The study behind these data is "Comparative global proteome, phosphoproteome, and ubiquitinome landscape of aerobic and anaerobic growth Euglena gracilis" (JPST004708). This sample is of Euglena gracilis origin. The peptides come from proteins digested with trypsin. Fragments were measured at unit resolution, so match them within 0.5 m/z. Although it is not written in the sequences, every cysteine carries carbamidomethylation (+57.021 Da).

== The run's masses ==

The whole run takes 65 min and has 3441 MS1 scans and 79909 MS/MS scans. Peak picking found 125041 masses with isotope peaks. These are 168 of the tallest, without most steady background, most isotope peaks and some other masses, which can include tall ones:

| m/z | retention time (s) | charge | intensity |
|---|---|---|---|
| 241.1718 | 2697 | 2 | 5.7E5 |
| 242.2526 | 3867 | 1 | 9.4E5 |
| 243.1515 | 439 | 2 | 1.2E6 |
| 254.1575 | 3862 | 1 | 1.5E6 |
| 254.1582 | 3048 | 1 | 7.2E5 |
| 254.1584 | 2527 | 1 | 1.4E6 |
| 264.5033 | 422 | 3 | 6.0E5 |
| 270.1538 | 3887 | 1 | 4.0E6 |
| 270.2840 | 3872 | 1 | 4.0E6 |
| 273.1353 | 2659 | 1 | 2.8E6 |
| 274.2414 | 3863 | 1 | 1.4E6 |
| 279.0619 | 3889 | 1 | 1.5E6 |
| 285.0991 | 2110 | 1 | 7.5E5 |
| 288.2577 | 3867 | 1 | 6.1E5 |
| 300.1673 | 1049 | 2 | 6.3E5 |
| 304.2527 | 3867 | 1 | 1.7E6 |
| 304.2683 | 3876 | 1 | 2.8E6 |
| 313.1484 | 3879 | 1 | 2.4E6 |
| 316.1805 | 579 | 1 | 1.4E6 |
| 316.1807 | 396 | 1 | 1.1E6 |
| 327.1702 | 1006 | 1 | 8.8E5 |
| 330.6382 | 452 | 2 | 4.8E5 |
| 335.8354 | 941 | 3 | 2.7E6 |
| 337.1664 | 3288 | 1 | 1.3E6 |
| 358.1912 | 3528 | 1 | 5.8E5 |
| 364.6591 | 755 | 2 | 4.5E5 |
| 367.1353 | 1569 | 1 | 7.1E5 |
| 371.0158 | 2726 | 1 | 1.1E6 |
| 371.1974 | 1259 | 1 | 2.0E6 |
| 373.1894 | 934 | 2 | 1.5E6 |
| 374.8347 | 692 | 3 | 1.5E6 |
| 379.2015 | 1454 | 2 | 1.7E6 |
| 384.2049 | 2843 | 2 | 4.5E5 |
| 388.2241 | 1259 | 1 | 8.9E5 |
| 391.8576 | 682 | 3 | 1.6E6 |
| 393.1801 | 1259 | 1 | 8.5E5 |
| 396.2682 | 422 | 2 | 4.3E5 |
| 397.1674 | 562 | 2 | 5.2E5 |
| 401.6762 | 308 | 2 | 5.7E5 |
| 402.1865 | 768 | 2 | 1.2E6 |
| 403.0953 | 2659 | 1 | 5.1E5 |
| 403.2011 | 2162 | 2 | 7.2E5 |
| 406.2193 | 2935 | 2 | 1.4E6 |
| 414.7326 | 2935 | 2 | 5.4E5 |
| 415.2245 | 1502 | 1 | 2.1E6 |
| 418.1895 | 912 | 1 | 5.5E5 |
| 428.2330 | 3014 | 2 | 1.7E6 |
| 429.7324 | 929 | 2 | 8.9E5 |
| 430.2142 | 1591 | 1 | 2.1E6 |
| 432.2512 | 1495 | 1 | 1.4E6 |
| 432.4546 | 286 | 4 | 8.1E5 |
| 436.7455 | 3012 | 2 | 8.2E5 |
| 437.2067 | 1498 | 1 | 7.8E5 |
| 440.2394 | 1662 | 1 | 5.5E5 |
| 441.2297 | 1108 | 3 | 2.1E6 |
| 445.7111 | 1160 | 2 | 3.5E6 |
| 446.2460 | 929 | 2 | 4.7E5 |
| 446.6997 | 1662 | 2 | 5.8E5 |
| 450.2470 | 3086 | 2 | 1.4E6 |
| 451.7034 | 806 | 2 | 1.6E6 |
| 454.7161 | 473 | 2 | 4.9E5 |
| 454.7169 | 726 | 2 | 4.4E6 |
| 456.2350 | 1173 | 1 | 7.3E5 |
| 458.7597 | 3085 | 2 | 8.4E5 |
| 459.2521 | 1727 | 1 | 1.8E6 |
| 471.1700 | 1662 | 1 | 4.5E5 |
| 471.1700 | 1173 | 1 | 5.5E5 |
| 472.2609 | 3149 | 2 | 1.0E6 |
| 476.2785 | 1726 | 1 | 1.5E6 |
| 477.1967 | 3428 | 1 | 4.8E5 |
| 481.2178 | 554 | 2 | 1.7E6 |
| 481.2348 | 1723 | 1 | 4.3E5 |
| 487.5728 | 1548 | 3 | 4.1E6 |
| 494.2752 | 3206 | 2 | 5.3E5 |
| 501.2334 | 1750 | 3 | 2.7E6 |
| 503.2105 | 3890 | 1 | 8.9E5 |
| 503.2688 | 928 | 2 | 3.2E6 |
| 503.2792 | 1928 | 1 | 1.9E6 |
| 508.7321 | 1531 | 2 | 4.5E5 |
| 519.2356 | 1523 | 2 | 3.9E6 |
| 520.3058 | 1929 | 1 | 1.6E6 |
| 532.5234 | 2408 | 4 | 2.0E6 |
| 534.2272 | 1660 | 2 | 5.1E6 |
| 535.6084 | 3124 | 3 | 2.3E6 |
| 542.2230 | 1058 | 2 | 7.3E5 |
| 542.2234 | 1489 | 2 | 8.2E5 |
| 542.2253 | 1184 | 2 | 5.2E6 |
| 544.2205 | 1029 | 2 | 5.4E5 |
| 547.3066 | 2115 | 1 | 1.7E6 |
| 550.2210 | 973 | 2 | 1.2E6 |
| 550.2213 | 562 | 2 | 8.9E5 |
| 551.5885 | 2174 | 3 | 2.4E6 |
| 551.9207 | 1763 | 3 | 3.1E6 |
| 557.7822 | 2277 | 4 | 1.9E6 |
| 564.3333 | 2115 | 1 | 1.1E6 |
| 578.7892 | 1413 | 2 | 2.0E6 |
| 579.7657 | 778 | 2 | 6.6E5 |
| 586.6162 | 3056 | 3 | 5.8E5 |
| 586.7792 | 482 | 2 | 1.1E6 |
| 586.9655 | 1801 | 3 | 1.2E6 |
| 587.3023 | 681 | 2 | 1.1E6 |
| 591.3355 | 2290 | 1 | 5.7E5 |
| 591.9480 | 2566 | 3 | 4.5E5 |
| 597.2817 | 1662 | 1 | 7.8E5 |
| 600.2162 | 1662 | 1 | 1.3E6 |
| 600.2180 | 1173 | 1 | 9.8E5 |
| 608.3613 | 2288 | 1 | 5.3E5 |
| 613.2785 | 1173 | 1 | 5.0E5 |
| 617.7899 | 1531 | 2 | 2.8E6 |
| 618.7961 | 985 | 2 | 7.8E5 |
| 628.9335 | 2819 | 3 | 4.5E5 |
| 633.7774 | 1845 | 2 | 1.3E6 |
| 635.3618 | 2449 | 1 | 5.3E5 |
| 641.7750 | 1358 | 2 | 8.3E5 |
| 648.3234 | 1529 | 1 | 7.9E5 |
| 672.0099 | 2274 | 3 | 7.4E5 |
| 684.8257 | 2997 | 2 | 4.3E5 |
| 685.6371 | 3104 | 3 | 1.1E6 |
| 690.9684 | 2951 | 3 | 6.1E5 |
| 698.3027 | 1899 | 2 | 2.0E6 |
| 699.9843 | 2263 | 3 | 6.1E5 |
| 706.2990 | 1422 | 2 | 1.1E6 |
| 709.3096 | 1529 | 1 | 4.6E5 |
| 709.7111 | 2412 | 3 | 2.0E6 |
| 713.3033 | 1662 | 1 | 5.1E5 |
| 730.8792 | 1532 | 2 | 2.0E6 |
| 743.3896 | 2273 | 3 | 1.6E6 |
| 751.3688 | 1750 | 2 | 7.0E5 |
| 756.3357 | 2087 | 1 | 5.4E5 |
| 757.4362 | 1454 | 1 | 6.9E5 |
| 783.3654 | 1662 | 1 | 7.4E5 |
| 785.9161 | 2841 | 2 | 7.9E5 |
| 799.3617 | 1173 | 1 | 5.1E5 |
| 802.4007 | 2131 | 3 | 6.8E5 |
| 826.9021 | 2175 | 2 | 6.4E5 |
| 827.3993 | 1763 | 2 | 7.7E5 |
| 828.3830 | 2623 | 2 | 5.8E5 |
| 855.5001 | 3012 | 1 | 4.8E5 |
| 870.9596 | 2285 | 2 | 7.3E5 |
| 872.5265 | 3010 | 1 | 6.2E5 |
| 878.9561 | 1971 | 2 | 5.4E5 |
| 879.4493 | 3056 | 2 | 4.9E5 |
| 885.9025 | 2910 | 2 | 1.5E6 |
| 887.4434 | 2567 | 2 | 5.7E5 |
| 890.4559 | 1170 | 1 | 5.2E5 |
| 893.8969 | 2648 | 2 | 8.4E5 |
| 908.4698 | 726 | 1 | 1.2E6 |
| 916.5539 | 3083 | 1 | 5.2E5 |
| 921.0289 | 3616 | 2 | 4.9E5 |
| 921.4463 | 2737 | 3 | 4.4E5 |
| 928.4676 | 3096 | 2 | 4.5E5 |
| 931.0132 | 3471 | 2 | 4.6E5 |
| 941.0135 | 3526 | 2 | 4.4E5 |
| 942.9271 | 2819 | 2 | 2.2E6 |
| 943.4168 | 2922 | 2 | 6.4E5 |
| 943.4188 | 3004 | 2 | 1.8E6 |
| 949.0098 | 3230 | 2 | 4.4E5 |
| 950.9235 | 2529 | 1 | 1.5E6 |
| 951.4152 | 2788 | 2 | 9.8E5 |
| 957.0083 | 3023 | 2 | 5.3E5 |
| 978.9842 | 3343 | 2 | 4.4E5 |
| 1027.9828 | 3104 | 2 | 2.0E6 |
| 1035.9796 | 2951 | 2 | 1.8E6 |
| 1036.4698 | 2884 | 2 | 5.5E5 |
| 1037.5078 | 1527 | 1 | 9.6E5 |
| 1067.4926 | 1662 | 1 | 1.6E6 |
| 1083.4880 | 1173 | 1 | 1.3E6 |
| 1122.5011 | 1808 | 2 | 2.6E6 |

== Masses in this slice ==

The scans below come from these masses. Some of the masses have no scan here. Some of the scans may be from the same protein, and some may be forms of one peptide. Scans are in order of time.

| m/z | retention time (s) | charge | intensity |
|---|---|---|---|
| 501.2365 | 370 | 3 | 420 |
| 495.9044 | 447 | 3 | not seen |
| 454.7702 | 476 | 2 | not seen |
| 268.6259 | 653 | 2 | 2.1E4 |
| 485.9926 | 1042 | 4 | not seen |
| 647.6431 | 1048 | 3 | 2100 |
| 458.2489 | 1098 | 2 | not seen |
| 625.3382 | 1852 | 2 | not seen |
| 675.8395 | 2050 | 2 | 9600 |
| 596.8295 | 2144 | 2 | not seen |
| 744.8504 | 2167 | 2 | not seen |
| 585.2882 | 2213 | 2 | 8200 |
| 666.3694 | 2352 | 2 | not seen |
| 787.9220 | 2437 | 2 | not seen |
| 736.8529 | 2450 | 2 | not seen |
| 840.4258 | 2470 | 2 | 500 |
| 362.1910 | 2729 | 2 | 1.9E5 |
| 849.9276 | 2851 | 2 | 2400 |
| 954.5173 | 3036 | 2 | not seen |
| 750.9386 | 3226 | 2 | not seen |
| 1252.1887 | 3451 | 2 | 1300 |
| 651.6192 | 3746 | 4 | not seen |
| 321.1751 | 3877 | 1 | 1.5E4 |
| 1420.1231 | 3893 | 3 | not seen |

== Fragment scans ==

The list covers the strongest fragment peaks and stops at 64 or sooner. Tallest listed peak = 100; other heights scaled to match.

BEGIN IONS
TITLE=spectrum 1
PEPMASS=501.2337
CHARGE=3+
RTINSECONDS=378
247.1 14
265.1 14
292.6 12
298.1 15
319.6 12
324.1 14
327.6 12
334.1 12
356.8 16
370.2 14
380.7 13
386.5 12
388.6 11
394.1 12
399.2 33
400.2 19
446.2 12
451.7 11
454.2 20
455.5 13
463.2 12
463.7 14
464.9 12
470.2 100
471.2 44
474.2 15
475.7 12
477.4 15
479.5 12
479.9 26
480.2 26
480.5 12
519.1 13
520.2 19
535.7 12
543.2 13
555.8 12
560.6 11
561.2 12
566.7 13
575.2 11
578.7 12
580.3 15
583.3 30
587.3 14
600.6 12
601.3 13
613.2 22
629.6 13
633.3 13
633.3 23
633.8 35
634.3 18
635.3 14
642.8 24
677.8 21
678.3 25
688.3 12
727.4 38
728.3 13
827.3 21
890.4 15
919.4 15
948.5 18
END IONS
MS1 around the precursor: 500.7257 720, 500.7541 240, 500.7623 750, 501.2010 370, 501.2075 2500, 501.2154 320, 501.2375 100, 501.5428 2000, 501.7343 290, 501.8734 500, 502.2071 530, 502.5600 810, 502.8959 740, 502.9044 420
Fragment annotation:
* 399.2 = y3
* 470.2 = y4
* 474.2 = y9(2+)
* 543.2 = y10(2+) or b11-H2O(2+)
* 583.3 = y5
* 677.8 = y13(2+)
* 727.4 = y7
* 728.3 = y7 M+1
* 890.4 = y8
* 919.4 = b9
Hits:
- M(+15.99)AQAHGYGSIASHR - confident, 99%

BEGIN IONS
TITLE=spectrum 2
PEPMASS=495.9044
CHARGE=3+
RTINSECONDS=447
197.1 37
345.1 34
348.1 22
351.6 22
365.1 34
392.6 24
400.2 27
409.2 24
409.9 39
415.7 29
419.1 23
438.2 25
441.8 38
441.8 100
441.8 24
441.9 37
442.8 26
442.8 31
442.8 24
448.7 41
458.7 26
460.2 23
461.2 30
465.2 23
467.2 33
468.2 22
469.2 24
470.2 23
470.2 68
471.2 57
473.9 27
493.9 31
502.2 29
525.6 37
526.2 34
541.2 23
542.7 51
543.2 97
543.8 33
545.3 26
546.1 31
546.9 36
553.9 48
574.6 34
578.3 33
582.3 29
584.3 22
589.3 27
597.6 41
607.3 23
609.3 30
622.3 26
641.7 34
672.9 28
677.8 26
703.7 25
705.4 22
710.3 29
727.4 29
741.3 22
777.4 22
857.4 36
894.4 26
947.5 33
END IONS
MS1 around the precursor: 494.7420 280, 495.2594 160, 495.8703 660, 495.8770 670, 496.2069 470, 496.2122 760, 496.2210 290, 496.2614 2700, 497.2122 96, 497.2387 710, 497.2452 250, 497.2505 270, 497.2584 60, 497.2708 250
Against scan 1, this peptide measures about 15.99 Da lighter. Recurring here: that scan's y4, y7 and y13(2+).
Fragment annotation:
* 438.2 = b13(3+)
* 470.2 = y4
* 543.2 = y10(2+)
* 578.3 = y11(2+)
* 677.8 = y13(2+)
* 727.4 = y7
* 741.3 = b7-H2O
* 947.5 = y9
Hits:
- MAQAHGYGSIASHR - confident, 99%

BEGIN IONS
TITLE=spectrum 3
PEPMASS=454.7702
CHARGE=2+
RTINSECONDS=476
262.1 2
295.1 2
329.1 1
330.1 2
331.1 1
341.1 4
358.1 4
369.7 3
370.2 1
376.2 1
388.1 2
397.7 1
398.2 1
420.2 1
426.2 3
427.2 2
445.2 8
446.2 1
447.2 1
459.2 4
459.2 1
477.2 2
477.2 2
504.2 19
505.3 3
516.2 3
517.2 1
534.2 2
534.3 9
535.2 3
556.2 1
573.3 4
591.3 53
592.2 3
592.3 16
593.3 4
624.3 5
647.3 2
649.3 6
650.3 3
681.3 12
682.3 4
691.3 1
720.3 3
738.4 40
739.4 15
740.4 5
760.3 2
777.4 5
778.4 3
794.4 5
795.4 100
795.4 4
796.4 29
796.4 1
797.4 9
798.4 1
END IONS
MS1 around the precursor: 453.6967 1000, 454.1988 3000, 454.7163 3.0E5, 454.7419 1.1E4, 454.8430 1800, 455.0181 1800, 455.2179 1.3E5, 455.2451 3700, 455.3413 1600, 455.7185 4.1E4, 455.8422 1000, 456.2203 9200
Fragment annotation: none
Hits: unassigned

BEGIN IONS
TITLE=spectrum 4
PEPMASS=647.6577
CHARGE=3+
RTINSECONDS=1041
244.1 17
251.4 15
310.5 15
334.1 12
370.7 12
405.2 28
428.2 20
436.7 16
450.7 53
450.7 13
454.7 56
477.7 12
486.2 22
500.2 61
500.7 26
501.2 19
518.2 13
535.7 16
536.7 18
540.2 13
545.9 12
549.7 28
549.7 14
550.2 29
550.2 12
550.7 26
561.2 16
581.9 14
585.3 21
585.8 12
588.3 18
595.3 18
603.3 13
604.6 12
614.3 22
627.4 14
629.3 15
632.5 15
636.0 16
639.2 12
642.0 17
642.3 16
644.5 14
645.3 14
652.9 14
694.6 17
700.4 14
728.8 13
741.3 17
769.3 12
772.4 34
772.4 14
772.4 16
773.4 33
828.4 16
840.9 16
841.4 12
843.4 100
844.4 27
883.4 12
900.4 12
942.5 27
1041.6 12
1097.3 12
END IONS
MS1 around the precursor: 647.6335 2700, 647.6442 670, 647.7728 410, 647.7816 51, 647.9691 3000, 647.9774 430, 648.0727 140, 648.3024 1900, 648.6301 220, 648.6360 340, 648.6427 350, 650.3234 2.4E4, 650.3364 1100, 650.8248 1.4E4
Fragment annotation:
* 244.1 = y2
* 370.7 = b6(2+)
* 450.7 = b7(2+)
* 500.2 = b8(2+)
* 549.7 = b9(2+)
* 603.3 = b5
* 642.0 = prec-H2O(3+)
* 772.4 = y7
* 828.4 = y15(2+)
* 843.4 = y8
* 844.4 = y8 M+1
* 900.4 = b7
* 942.5 = y9
* 1041.6 = y10
Hits:
- ERPYGHCVVAGIEQTPK - confident, 99%

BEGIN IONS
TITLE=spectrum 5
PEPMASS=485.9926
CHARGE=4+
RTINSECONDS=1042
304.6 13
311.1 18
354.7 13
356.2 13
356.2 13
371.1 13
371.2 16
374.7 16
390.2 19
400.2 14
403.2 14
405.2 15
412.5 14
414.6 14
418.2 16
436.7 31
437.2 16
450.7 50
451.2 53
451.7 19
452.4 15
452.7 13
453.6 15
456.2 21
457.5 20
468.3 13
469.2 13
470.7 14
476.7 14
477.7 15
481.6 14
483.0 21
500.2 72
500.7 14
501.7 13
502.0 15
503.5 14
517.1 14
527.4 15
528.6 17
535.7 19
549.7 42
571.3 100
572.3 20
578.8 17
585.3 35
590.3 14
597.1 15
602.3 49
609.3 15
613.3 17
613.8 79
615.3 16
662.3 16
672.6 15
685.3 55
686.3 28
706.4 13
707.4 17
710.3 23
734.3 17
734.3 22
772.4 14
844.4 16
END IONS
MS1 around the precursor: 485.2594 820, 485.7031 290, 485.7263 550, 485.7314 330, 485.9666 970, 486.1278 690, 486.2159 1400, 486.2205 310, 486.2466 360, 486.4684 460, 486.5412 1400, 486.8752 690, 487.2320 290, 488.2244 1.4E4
The same neutral mass as scan 4, at another charge and at about the same time. The peaks in common include scan 4's b8(2+), b9(2+) and y7.
Fragment annotation:
* 451.2 = b7(2+)
* 500.2 = b8(2+)
* 549.7 = b9(2+)
* 602.3 = y5
* 613.8 = b11(2+)
* 772.4 = y7
Hits:
- ERPYGHCVVAGIEQTPK - probable, 90%

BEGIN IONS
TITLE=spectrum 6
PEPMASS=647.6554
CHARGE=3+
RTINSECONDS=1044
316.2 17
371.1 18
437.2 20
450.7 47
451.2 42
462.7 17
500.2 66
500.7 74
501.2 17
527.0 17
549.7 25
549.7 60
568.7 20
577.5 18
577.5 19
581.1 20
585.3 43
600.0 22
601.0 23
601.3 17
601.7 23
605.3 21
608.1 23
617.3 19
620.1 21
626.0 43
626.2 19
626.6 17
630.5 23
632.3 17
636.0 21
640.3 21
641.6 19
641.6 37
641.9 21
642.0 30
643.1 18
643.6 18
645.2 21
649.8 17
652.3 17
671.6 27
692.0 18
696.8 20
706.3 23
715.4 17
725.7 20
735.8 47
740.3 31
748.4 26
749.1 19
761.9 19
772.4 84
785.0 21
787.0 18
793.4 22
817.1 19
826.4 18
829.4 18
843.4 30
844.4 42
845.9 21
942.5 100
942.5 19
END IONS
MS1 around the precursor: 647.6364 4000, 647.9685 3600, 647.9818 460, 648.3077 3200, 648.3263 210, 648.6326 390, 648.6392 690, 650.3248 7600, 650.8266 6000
Same precursor as scan 4 and at about the same time. Recurring here: scan 4's b7(2+), b8(2+), b9(2+), y7, y8 and y9.
Fragment annotation:
* 450.7 = b7(2+)
* 500.7 = b8(2+)
* 549.7 = b9(2+)
* 585.3 = b10(2+) or b5-H2O
* 641.6 = prec-H2O(3+)
* 715.4 = y6
* 740.3 = b6
* 772.4 = y7
* 843.4 = y8
* 942.5 = y9
Hits:
- ERPYGHCVVAGIEQTPK - probable, 90%

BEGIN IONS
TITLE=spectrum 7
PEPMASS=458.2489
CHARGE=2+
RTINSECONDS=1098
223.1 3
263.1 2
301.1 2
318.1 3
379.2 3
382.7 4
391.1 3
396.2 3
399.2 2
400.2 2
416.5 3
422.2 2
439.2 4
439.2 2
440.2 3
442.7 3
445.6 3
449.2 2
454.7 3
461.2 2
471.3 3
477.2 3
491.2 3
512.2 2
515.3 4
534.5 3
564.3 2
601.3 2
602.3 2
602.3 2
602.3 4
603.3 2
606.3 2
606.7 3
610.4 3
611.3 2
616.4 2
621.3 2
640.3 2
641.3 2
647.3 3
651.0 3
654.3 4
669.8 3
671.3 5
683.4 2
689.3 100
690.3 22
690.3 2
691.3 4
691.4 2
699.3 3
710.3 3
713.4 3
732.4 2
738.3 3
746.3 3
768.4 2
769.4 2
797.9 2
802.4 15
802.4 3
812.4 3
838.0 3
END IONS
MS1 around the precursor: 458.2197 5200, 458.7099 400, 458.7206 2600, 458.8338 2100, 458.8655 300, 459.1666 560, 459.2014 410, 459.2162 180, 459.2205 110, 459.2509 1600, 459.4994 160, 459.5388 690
Fragment annotation:
* 422.2 = y3-NH3
* 439.2 = y3
* 477.2 = b4
* 602.3 = y4
* 640.3 = b5
* 671.3 = y5-H2O
* 689.3 = y5
* 690.3 = y5 M+1
* 802.4 = y6
Hits:
- LISYYTR - confident, 99%

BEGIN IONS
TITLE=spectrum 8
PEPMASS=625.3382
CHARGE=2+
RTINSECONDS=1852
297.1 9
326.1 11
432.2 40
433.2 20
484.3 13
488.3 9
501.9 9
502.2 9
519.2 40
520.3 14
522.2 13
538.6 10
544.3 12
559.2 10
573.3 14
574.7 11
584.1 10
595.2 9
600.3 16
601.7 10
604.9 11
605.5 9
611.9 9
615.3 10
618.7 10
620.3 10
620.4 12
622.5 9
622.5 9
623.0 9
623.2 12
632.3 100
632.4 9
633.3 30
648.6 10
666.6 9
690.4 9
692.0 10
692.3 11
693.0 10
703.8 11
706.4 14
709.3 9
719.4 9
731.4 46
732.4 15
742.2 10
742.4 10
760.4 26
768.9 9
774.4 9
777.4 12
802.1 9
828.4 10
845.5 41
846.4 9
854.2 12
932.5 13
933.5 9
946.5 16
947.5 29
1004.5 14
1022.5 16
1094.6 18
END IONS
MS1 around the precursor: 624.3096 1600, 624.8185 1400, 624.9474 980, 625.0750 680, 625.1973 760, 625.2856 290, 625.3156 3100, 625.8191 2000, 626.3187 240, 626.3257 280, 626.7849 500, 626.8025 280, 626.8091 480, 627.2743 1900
Fragment annotation:
* 432.2 = y4
* 502.2 = b5-NH3 or y5-NH3
* 519.2 = y5 or b5
* 600.3 = b6-H2O
* 615.3 = y6-NH3
* 632.3 = y6
* 731.4 = y7
* 732.4 = y7 M+1
* 828.4 = y8-NH3
* 845.5 = y8
* 846.4 = y8 M+1
* 946.5 = y9
Hits:
- GVFTNVISPSTK - confident, 99%

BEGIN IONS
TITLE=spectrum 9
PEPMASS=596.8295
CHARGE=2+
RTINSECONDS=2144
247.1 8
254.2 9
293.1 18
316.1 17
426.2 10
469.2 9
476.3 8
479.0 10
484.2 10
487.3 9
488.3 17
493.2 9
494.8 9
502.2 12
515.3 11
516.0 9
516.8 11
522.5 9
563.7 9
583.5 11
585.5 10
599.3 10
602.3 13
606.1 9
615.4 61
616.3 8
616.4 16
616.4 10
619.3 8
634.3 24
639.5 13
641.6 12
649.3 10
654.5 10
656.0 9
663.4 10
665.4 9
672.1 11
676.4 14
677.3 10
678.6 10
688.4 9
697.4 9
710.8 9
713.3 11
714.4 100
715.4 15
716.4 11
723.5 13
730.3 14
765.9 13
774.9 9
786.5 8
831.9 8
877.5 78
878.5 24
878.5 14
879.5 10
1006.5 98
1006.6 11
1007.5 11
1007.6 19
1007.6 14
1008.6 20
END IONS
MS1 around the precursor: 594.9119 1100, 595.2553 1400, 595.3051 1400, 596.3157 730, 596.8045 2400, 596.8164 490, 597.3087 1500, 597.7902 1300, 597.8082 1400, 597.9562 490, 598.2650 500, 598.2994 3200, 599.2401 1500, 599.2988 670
Fragment annotation:
* 316.1 = b3
* 479.0 = b4
* 487.3 = y4
* 615.4 = y5
* 616.3 = y5 M+1
* 688.4 = b6-H2O
* 697.4 = y6-NH3
* 714.4 = y6
* 715.4 = y6 M+1
* 877.5 = y7
* 878.5 = y7 M+1
* 1006.5 = y8
Hits:
- SVEYVQNLLK - confident, 99%

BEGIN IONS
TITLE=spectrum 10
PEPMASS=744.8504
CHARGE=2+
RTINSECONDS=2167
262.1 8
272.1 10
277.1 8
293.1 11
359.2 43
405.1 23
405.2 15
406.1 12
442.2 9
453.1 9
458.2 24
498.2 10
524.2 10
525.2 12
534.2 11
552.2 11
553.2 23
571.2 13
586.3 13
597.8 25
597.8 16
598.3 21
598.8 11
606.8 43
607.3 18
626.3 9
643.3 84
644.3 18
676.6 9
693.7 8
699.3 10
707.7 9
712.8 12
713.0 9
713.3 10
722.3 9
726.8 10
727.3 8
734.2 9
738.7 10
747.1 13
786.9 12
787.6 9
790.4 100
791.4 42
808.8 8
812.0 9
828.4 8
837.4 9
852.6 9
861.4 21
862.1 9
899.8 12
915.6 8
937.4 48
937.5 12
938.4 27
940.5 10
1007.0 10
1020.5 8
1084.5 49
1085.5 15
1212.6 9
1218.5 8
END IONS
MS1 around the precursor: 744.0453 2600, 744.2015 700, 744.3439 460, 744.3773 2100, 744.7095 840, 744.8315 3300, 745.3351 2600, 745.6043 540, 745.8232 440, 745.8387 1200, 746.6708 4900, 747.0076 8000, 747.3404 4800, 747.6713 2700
Fragment annotation:
* 272.1 = y2
* 277.1 = b2
* 359.2 = y3
* 405.1 = b3
* 458.2 = y4
* 524.2 = a4
* 534.2 = b4-H2O
* 552.2 = b4
* 586.3 = y5
* 606.8 = y10(2+)
* 626.3 = y6-NH3
* 643.3 = y6
* 644.3 = y6 M+1
* 699.3 = b5
* 790.4 = y7
* 791.4 = y7 M+1
* 828.4 = b6-H2O
* 937.4 = y8
* 1084.5 = y9
* 1085.5 = y9 M+1
* 1212.6 = y10
Hits:
- FEQFM(+15.99)FGQVSPR - confident, 99%

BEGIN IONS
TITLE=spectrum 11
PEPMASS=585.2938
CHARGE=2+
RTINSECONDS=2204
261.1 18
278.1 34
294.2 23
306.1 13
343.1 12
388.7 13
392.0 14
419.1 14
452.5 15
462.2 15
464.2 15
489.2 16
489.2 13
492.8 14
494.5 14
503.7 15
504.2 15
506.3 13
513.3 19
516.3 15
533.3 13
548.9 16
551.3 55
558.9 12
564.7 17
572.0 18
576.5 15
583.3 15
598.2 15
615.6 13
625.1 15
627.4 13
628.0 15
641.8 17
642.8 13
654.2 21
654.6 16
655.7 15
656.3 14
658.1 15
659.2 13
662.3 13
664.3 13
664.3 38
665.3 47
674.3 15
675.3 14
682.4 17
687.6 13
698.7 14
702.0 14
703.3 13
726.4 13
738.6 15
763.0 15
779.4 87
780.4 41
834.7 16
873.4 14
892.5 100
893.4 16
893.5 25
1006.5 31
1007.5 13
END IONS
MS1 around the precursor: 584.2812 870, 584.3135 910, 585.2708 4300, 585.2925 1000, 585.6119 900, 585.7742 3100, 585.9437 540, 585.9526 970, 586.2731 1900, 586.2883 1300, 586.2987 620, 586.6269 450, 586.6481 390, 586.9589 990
Fragment annotation:
* 261.1 = b2-NH3
* 278.1 = b2
* 294.2 = y2
* 489.2 = b4-NH3
* 503.7 = y9(2+)
* 506.3 = b4
* 533.3 = y5-H2O
* 551.3 = y5
* 576.5 = prec-H2O(2+)
* 664.3 = y6
* 779.4 = y7
* 780.4 = y7 M+1
* 892.5 = y8
* 893.4 = y8 M+1
* 1006.5 = y9
* 1007.5 = y9 M+1
Hits:
- YNIDLGAEFK - confident, 99%

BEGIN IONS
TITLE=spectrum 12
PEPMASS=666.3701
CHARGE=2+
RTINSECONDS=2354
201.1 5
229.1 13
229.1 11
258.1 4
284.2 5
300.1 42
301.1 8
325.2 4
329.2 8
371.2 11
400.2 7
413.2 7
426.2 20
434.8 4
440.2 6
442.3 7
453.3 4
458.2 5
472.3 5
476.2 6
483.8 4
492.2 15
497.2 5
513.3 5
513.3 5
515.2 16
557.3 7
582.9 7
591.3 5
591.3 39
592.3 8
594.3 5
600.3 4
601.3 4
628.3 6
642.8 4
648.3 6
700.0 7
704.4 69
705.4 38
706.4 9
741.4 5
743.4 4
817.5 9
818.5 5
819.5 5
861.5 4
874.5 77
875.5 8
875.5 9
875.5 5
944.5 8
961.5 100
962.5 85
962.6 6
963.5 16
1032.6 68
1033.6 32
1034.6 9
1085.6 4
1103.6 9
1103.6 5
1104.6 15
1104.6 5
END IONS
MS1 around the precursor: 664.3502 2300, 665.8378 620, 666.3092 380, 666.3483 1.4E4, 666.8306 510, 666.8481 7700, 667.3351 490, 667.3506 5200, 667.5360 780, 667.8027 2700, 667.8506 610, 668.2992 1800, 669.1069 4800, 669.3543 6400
Fragment annotation:
* 201.1 = a2
* 229.1 = b2
* 300.1 = b3
* 329.2 = y3
* 371.2 = b4
* 440.2 = b5-H2O
* 458.2 = b5
* 492.2 = y4
* 497.2 = b6-H2O
* 515.2 = b6
* 591.3 = y5
* 592.3 = y5 M+1
* 628.3 = b7
* 704.4 = y6
* 705.4 = y6 M+1
* 741.4 = b8
* 817.5 = y7
* 818.5 = y7 M+1
* 874.5 = y8
* 875.5 = y8 M+1
* 944.5 = y9-NH3
* 961.5 = y9
* 1032.6 = y10
* 1033.6 = y10 M+1
* 1085.6 = y11-H2O
* 1103.6 = y11
Hits:
- DLAASGIIVYGPR - confident, 99%

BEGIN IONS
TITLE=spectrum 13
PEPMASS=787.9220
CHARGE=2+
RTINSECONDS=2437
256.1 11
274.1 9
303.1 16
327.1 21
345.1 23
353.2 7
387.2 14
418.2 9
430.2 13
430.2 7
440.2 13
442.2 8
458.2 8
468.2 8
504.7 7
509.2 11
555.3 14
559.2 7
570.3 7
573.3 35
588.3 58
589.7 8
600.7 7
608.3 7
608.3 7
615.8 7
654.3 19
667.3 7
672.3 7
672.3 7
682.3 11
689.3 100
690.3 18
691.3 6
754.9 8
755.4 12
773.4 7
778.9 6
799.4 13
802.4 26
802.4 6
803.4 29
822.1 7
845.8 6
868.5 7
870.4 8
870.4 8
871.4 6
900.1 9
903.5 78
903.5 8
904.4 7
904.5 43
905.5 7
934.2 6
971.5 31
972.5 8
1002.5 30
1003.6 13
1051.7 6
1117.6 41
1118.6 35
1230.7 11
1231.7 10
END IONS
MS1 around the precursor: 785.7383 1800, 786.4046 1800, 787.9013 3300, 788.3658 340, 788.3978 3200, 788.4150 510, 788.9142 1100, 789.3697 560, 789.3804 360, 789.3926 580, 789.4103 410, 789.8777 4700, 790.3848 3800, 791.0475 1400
Fragment annotation:
* 256.1 = b3-H2O
* 274.1 = b3
* 303.1 = y2
* 327.1 = b4-H2O
* 345.1 = b4
* 418.2 = y3
* 430.2 = a5
* 440.2 = b5-H2O
* 458.2 = b5
* 555.3 = b6-H2O
* 559.2 = y10(2+)
* 570.3 = y5-H2O
* 573.3 = b6
* 588.3 = y5
* 615.8 = y11(2+)
* 654.3 = b7-H2O
* 689.3 = y6
* 690.3 = y6 M+1
* 755.4 = b8-H2O
* 773.4 = b8
* 778.9 = prec-H2O(2+)
* 802.4 = y7
* 868.5 = b9-H2O
* 903.5 = y8
* 1002.5 = y9
* 1003.6 = y9 M+1
* 1117.6 = y10
* 1118.6 = y10 M+1
* 1230.7 = y11
* 1231.7 = y11 M+1
Hits:
- SVSALDVTITGIDQR - confident, 99%

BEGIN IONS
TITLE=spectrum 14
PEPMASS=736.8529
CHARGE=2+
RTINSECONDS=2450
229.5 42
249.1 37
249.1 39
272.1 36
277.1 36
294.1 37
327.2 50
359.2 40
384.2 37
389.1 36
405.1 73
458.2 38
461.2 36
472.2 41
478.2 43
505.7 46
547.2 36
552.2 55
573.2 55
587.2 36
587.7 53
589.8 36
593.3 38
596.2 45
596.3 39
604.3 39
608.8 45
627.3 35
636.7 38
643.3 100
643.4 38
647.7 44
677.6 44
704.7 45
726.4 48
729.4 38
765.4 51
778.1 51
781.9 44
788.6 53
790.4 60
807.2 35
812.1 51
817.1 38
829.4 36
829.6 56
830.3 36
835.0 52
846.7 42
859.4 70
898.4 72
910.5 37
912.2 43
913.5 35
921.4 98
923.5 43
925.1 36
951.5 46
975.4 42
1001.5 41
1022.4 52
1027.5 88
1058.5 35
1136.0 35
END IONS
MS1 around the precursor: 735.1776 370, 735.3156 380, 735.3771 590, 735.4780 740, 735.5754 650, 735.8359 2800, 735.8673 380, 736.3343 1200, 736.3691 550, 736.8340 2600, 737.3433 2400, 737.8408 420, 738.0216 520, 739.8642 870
Compared with scan 10, the neutral mass is about 16.00 Da lighter. Shared peaks include that scan's b2, b3, b4, y2, y3, y4, y6 and y7. Moved by the same mass: that scan's y8 to 921.4.
Fragment annotation:
* 249.1 = a2
* 272.1 = y2
* 277.1 = b2
* 359.2 = y3
* 405.1 = b3
* 458.2 = y4
* 461.2 = y8(2+)
* 552.2 = b4
* 643.3 = y6
* 790.4 = y7
* 830.3 = b6
* 921.4 = y8
Hits:
- FEQFMFGQVSPR - confident, 99%

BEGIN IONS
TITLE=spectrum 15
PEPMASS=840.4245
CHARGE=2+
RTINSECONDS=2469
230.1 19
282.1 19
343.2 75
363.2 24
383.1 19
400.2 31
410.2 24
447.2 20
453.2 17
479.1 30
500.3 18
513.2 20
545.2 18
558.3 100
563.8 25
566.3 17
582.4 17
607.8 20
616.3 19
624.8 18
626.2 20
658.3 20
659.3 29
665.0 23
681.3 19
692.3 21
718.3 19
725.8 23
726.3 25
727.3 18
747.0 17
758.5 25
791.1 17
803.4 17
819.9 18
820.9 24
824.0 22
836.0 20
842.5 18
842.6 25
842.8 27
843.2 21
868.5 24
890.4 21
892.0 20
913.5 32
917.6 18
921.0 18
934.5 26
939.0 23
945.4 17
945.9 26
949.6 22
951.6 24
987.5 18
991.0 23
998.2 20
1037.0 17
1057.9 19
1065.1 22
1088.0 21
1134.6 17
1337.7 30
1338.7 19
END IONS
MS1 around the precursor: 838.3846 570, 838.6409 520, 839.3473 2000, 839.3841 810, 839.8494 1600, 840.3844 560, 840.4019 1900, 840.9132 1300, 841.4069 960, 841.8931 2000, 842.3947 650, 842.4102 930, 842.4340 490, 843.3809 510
Fragment annotation:
* 230.1 = b2
* 343.2 = y3 or b3
* 558.3 = y5
* 725.8 = y13(2+)
* 934.5 = y8-NH3
* 951.6 = y8
* 1337.7 = y12 or b12
Hits:
- TQIVGDDFFVTNPAR - probable, 90%

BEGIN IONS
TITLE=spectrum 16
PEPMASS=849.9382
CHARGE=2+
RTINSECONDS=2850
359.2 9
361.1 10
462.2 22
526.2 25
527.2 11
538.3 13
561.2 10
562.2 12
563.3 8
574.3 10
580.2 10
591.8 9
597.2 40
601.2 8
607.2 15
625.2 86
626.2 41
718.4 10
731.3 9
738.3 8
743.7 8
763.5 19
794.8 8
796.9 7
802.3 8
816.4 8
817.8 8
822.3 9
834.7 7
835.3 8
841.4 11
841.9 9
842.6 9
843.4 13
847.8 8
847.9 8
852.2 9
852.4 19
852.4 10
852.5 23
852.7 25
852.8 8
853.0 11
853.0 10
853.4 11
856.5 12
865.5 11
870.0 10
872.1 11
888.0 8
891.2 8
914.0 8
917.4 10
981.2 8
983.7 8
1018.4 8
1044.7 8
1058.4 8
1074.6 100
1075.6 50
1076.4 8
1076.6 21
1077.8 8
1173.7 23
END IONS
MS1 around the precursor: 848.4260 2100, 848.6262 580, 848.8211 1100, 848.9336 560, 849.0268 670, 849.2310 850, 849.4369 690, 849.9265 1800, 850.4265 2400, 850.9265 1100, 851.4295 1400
Fragment annotation:
* 359.2 = y3
* 361.1 = b4-H2O
* 526.2 = b5
* 527.2 = b5 M+1
* 597.2 = a6
* 607.2 = b6-H2O
* 625.2 = b6
* 626.2 = b6 M+1
* 763.5 = y6
* 1074.6 = y9
* 1075.6 = y9 M+1
* 1173.7 = y10
Hits:
- YTGGM(+15.99)VPDVYQILVK - possible, 45%

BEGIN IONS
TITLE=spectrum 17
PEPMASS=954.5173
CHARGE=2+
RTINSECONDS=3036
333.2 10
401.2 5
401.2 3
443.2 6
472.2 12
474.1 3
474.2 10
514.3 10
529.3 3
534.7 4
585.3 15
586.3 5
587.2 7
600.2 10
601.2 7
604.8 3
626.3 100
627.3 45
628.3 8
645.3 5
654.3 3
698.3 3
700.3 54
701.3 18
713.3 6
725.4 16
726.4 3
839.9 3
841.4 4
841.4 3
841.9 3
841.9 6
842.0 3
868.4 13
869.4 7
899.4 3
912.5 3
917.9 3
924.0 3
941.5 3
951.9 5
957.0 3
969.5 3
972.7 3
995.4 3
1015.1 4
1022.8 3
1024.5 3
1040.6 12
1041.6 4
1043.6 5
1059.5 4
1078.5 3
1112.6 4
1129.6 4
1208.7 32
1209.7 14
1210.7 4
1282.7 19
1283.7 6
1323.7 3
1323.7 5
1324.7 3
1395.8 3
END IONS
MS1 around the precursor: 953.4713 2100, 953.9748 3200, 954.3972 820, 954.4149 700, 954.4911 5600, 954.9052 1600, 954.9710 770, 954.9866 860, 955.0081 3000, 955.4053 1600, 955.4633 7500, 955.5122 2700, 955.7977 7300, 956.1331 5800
Fragment annotation:
* 333.2 = y2
* 443.2 = b4
* 514.3 = b5
* 529.3 = y4
* 585.3 = b6
* 586.3 = b6 M+1
* 604.8 = y11(2+)
* 626.3 = y5
* 627.3 = y5 M+1
* 700.3 = b7
* 701.3 = b7 M+1
* 725.4 = y6
* 726.4 = y6 M+1
* 841.4 = y16(2+)
* 868.4 = b9
* 869.4 = b9 M+1
* 1040.6 = y9
* 1041.6 = y9 M+1
* 1208.7 = y11
* 1209.7 = y11 M+1
* 1282.7 = b13
* 1283.7 = b13 M+1
* 1323.7 = y12
* 1324.7 = y12 M+1
Hits:
- LITDAADPAPAFVPPVWK - confident, 99%

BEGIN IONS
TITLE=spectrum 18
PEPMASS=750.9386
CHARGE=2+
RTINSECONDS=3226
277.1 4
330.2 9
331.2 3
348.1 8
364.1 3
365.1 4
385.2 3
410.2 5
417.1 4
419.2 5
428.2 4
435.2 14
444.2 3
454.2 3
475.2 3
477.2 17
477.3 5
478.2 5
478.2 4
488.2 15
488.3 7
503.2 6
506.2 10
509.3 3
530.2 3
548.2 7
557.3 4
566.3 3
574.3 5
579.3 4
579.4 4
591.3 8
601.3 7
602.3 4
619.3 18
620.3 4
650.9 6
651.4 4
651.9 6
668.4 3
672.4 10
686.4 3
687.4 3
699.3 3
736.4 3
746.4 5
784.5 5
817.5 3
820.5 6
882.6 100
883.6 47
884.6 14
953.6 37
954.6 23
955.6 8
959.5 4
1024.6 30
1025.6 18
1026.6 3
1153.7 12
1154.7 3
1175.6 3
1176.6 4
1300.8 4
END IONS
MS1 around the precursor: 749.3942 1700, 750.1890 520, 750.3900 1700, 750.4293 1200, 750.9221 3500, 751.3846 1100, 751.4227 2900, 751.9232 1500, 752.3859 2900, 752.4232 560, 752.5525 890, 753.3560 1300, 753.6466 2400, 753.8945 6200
Fragment annotation:
* 330.2 = b3-H2O
* 348.1 = b3
* 477.2 = b4
* 488.2 = y4
* 530.2 = b5-H2O
* 548.2 = b5
* 591.3 = a6
* 619.3 = b6
* 620.3 = b6 M+1
* 650.9 = y12(2+)
* 672.4 = y6
* 882.6 = y8
* 883.6 = y8 M+1
* 953.6 = y9
* 954.6 = y9 M+1
* 1024.6 = y10
* 1025.6 = y10 M+1
* 1153.7 = y11
* 1154.7 = y11 M+1
* 1300.8 = y12
Hits:
- LSFEAAPIALLVEK - confident, 99%

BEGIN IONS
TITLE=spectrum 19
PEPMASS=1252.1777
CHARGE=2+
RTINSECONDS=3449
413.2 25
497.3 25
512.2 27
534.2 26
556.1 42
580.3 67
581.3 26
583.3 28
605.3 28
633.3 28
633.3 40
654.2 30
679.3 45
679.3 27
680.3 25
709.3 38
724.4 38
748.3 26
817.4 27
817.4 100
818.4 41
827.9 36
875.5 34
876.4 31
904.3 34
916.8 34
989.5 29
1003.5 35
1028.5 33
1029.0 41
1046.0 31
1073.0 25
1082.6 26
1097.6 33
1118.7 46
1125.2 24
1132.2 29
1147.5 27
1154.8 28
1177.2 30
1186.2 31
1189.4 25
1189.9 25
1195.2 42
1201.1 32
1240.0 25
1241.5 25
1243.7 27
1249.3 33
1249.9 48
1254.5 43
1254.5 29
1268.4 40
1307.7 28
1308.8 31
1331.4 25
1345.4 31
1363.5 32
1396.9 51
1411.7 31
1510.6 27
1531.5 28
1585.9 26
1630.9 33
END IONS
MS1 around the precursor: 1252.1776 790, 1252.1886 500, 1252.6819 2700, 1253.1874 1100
Fragment annotation: none
Hits: unidentified

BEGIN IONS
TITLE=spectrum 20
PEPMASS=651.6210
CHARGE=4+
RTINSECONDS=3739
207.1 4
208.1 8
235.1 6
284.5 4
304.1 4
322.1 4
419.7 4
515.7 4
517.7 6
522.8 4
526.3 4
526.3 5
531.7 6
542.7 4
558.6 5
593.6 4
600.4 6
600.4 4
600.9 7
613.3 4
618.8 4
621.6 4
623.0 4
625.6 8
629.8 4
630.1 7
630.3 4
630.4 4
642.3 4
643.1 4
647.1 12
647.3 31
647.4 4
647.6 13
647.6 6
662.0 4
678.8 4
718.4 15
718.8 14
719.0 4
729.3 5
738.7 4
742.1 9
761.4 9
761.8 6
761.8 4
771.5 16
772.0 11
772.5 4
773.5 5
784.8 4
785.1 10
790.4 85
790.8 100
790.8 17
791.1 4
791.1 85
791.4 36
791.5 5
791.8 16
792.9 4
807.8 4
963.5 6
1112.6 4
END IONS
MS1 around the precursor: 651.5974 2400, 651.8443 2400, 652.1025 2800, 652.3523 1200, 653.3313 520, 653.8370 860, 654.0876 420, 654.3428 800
Fragment annotation:
* 207.1 = a2
* 235.1 = b2
* 304.1 = b3-H2O
* 322.1 = b3
* 718.4 = y18(3+)
* 761.4 = y19(3+)
* 771.5 = y13(2+)
* 790.8 = y20(3+)
* 963.5 = b8
Hits:
- SFSEGLRWVTEIFHTLKALLKK - probable, 90%

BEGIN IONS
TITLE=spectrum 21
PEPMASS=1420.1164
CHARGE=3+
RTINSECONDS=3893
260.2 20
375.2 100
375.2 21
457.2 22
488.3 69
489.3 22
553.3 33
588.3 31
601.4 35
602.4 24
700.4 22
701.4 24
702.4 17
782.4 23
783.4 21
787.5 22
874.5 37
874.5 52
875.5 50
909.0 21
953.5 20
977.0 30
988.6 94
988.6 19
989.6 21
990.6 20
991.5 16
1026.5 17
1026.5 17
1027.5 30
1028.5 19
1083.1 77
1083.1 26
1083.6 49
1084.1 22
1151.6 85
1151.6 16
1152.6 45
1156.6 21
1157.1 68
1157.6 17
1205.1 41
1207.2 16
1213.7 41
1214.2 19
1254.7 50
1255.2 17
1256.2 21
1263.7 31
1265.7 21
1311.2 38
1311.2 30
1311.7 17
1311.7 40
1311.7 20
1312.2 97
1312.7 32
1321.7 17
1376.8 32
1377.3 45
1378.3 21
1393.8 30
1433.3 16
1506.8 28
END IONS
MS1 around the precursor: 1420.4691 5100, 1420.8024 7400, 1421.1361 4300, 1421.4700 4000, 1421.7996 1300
Fragment annotation:
* 260.2 = y2
* 375.2 = y3
* 488.3 = y4
* 489.3 = y4 M+1
* 553.3 = b5
* 601.4 = y5
* 700.4 = y6
* 782.4 = b8
* 787.5 = y7
* 874.5 = y8
* 988.6 = y9
* 1026.5 = b19(2+)
* 1083.1 = b20(2+)
* 1151.6 = y10
* 1157.1 = b21(2+)
* 1213.7 = y21(2+) or b22(2+)
* 1254.7 = b23-H2O(2+)
* 1263.7 = b23(2+)
* 1311.2 = b24-H2O(2+) or y23-H2O(2+)
* 1376.8 = b25(2+)
* 1393.8 = y12
* 1433.3 = b26(2+)
* 1506.8 = y13
Hits:
- VLPGWGTAGIM(+15.99)LIFM(+15.99)TLFAIFLTIILEIYNSSVILDIK - probable, 90%

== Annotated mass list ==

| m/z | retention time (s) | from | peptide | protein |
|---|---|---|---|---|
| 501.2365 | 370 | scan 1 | M(+15.99)AQAHGYGSIASHR | eno29 |
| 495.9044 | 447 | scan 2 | MAQAHGYGSIASHR | eno29 |
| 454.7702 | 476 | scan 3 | unassigned | - |
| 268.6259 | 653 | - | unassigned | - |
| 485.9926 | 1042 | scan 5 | ERPYGHCVVAGIEQTPK | 60S large subunit ribosomal protein eL27 (A0A7L5NY17) |
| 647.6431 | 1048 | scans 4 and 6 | ERPYGHCVVAGIEQTPK | 60S large subunit ribosomal protein eL27 (A0A7L5NY17) |
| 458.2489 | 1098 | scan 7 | LISYYTR | SBP |
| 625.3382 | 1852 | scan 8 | GVFTNVISPSTK | SBP |
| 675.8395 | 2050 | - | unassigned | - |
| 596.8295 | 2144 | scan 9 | SVEYVQNLLK | 60S large subunit ribosomal protein uL22 (A0A7L5NT26) |
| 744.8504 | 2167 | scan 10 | FEQFM(+15.99)FGQVSPR | SBP |
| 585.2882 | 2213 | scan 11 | YNIDLGAEFK | 60S large subunit ribosomal protein eL27 (A0A7L5NY17) |
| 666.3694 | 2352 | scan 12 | DLAASGIIVYGPR | SBP |
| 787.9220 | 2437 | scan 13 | SVSALDVTITGIDQR | SBP |
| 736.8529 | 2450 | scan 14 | FEQFMFGQVSPR | SBP |
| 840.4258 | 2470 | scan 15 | TQIVGDDFFVTNPAR | eno29 |
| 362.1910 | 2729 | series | likely a PEG-type polymer or detergent, in a series 44.026 Da apart in neutral mass | - |
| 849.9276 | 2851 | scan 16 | YTGGM(+15.99)VPDVYQILVK (only a guess) | SBP, if the peptide is right |
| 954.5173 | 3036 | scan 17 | LITDAADPAPAFVPPVWK | SBP |
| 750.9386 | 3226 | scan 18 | LSFEAAPIALLVEK | SBP |
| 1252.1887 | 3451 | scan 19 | unassigned | - |
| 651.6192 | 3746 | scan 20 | SFSEGLRWVTEIFHTLKALLKK | eno29 |
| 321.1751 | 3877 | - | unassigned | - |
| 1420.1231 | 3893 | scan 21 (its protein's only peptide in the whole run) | VLPGWGTAGIM(+15.99)LIFM(+15.99)TLFAIFLTIILEIYNSSVILDIK | psbH (rests on one peptide) |

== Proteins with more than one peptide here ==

- Scans 1, 2, 15 and 20: 3 peptides of phosphopyruvate hydratase (eno29, Q9LEK6, Euglena gracilis). These scans cover residues 231-252, 368-382 and 414-427 of its 485 residues.
- Scans 4, 5, 6 and 11: 2 peptides of 60S large subunit ribosomal protein eL27 (A0A7L5NY17, Euglena gracilis). These scans cover residues 35-51 and 85-94 of its 134 residues.
- Scans 7, 8, 10, 12, 13, 14, 17 and 18: 7 peptides of Sedoheptulose-1,7-bisphosphatase, chloroplastic (SBP, A3QSS1, Euglena gracilis). These scans cover residues 276-288, 414-428, 442-453, 475-492, 702-708, 732-743 and 748-761 of its 815 residues. Scan 16 may belong here too.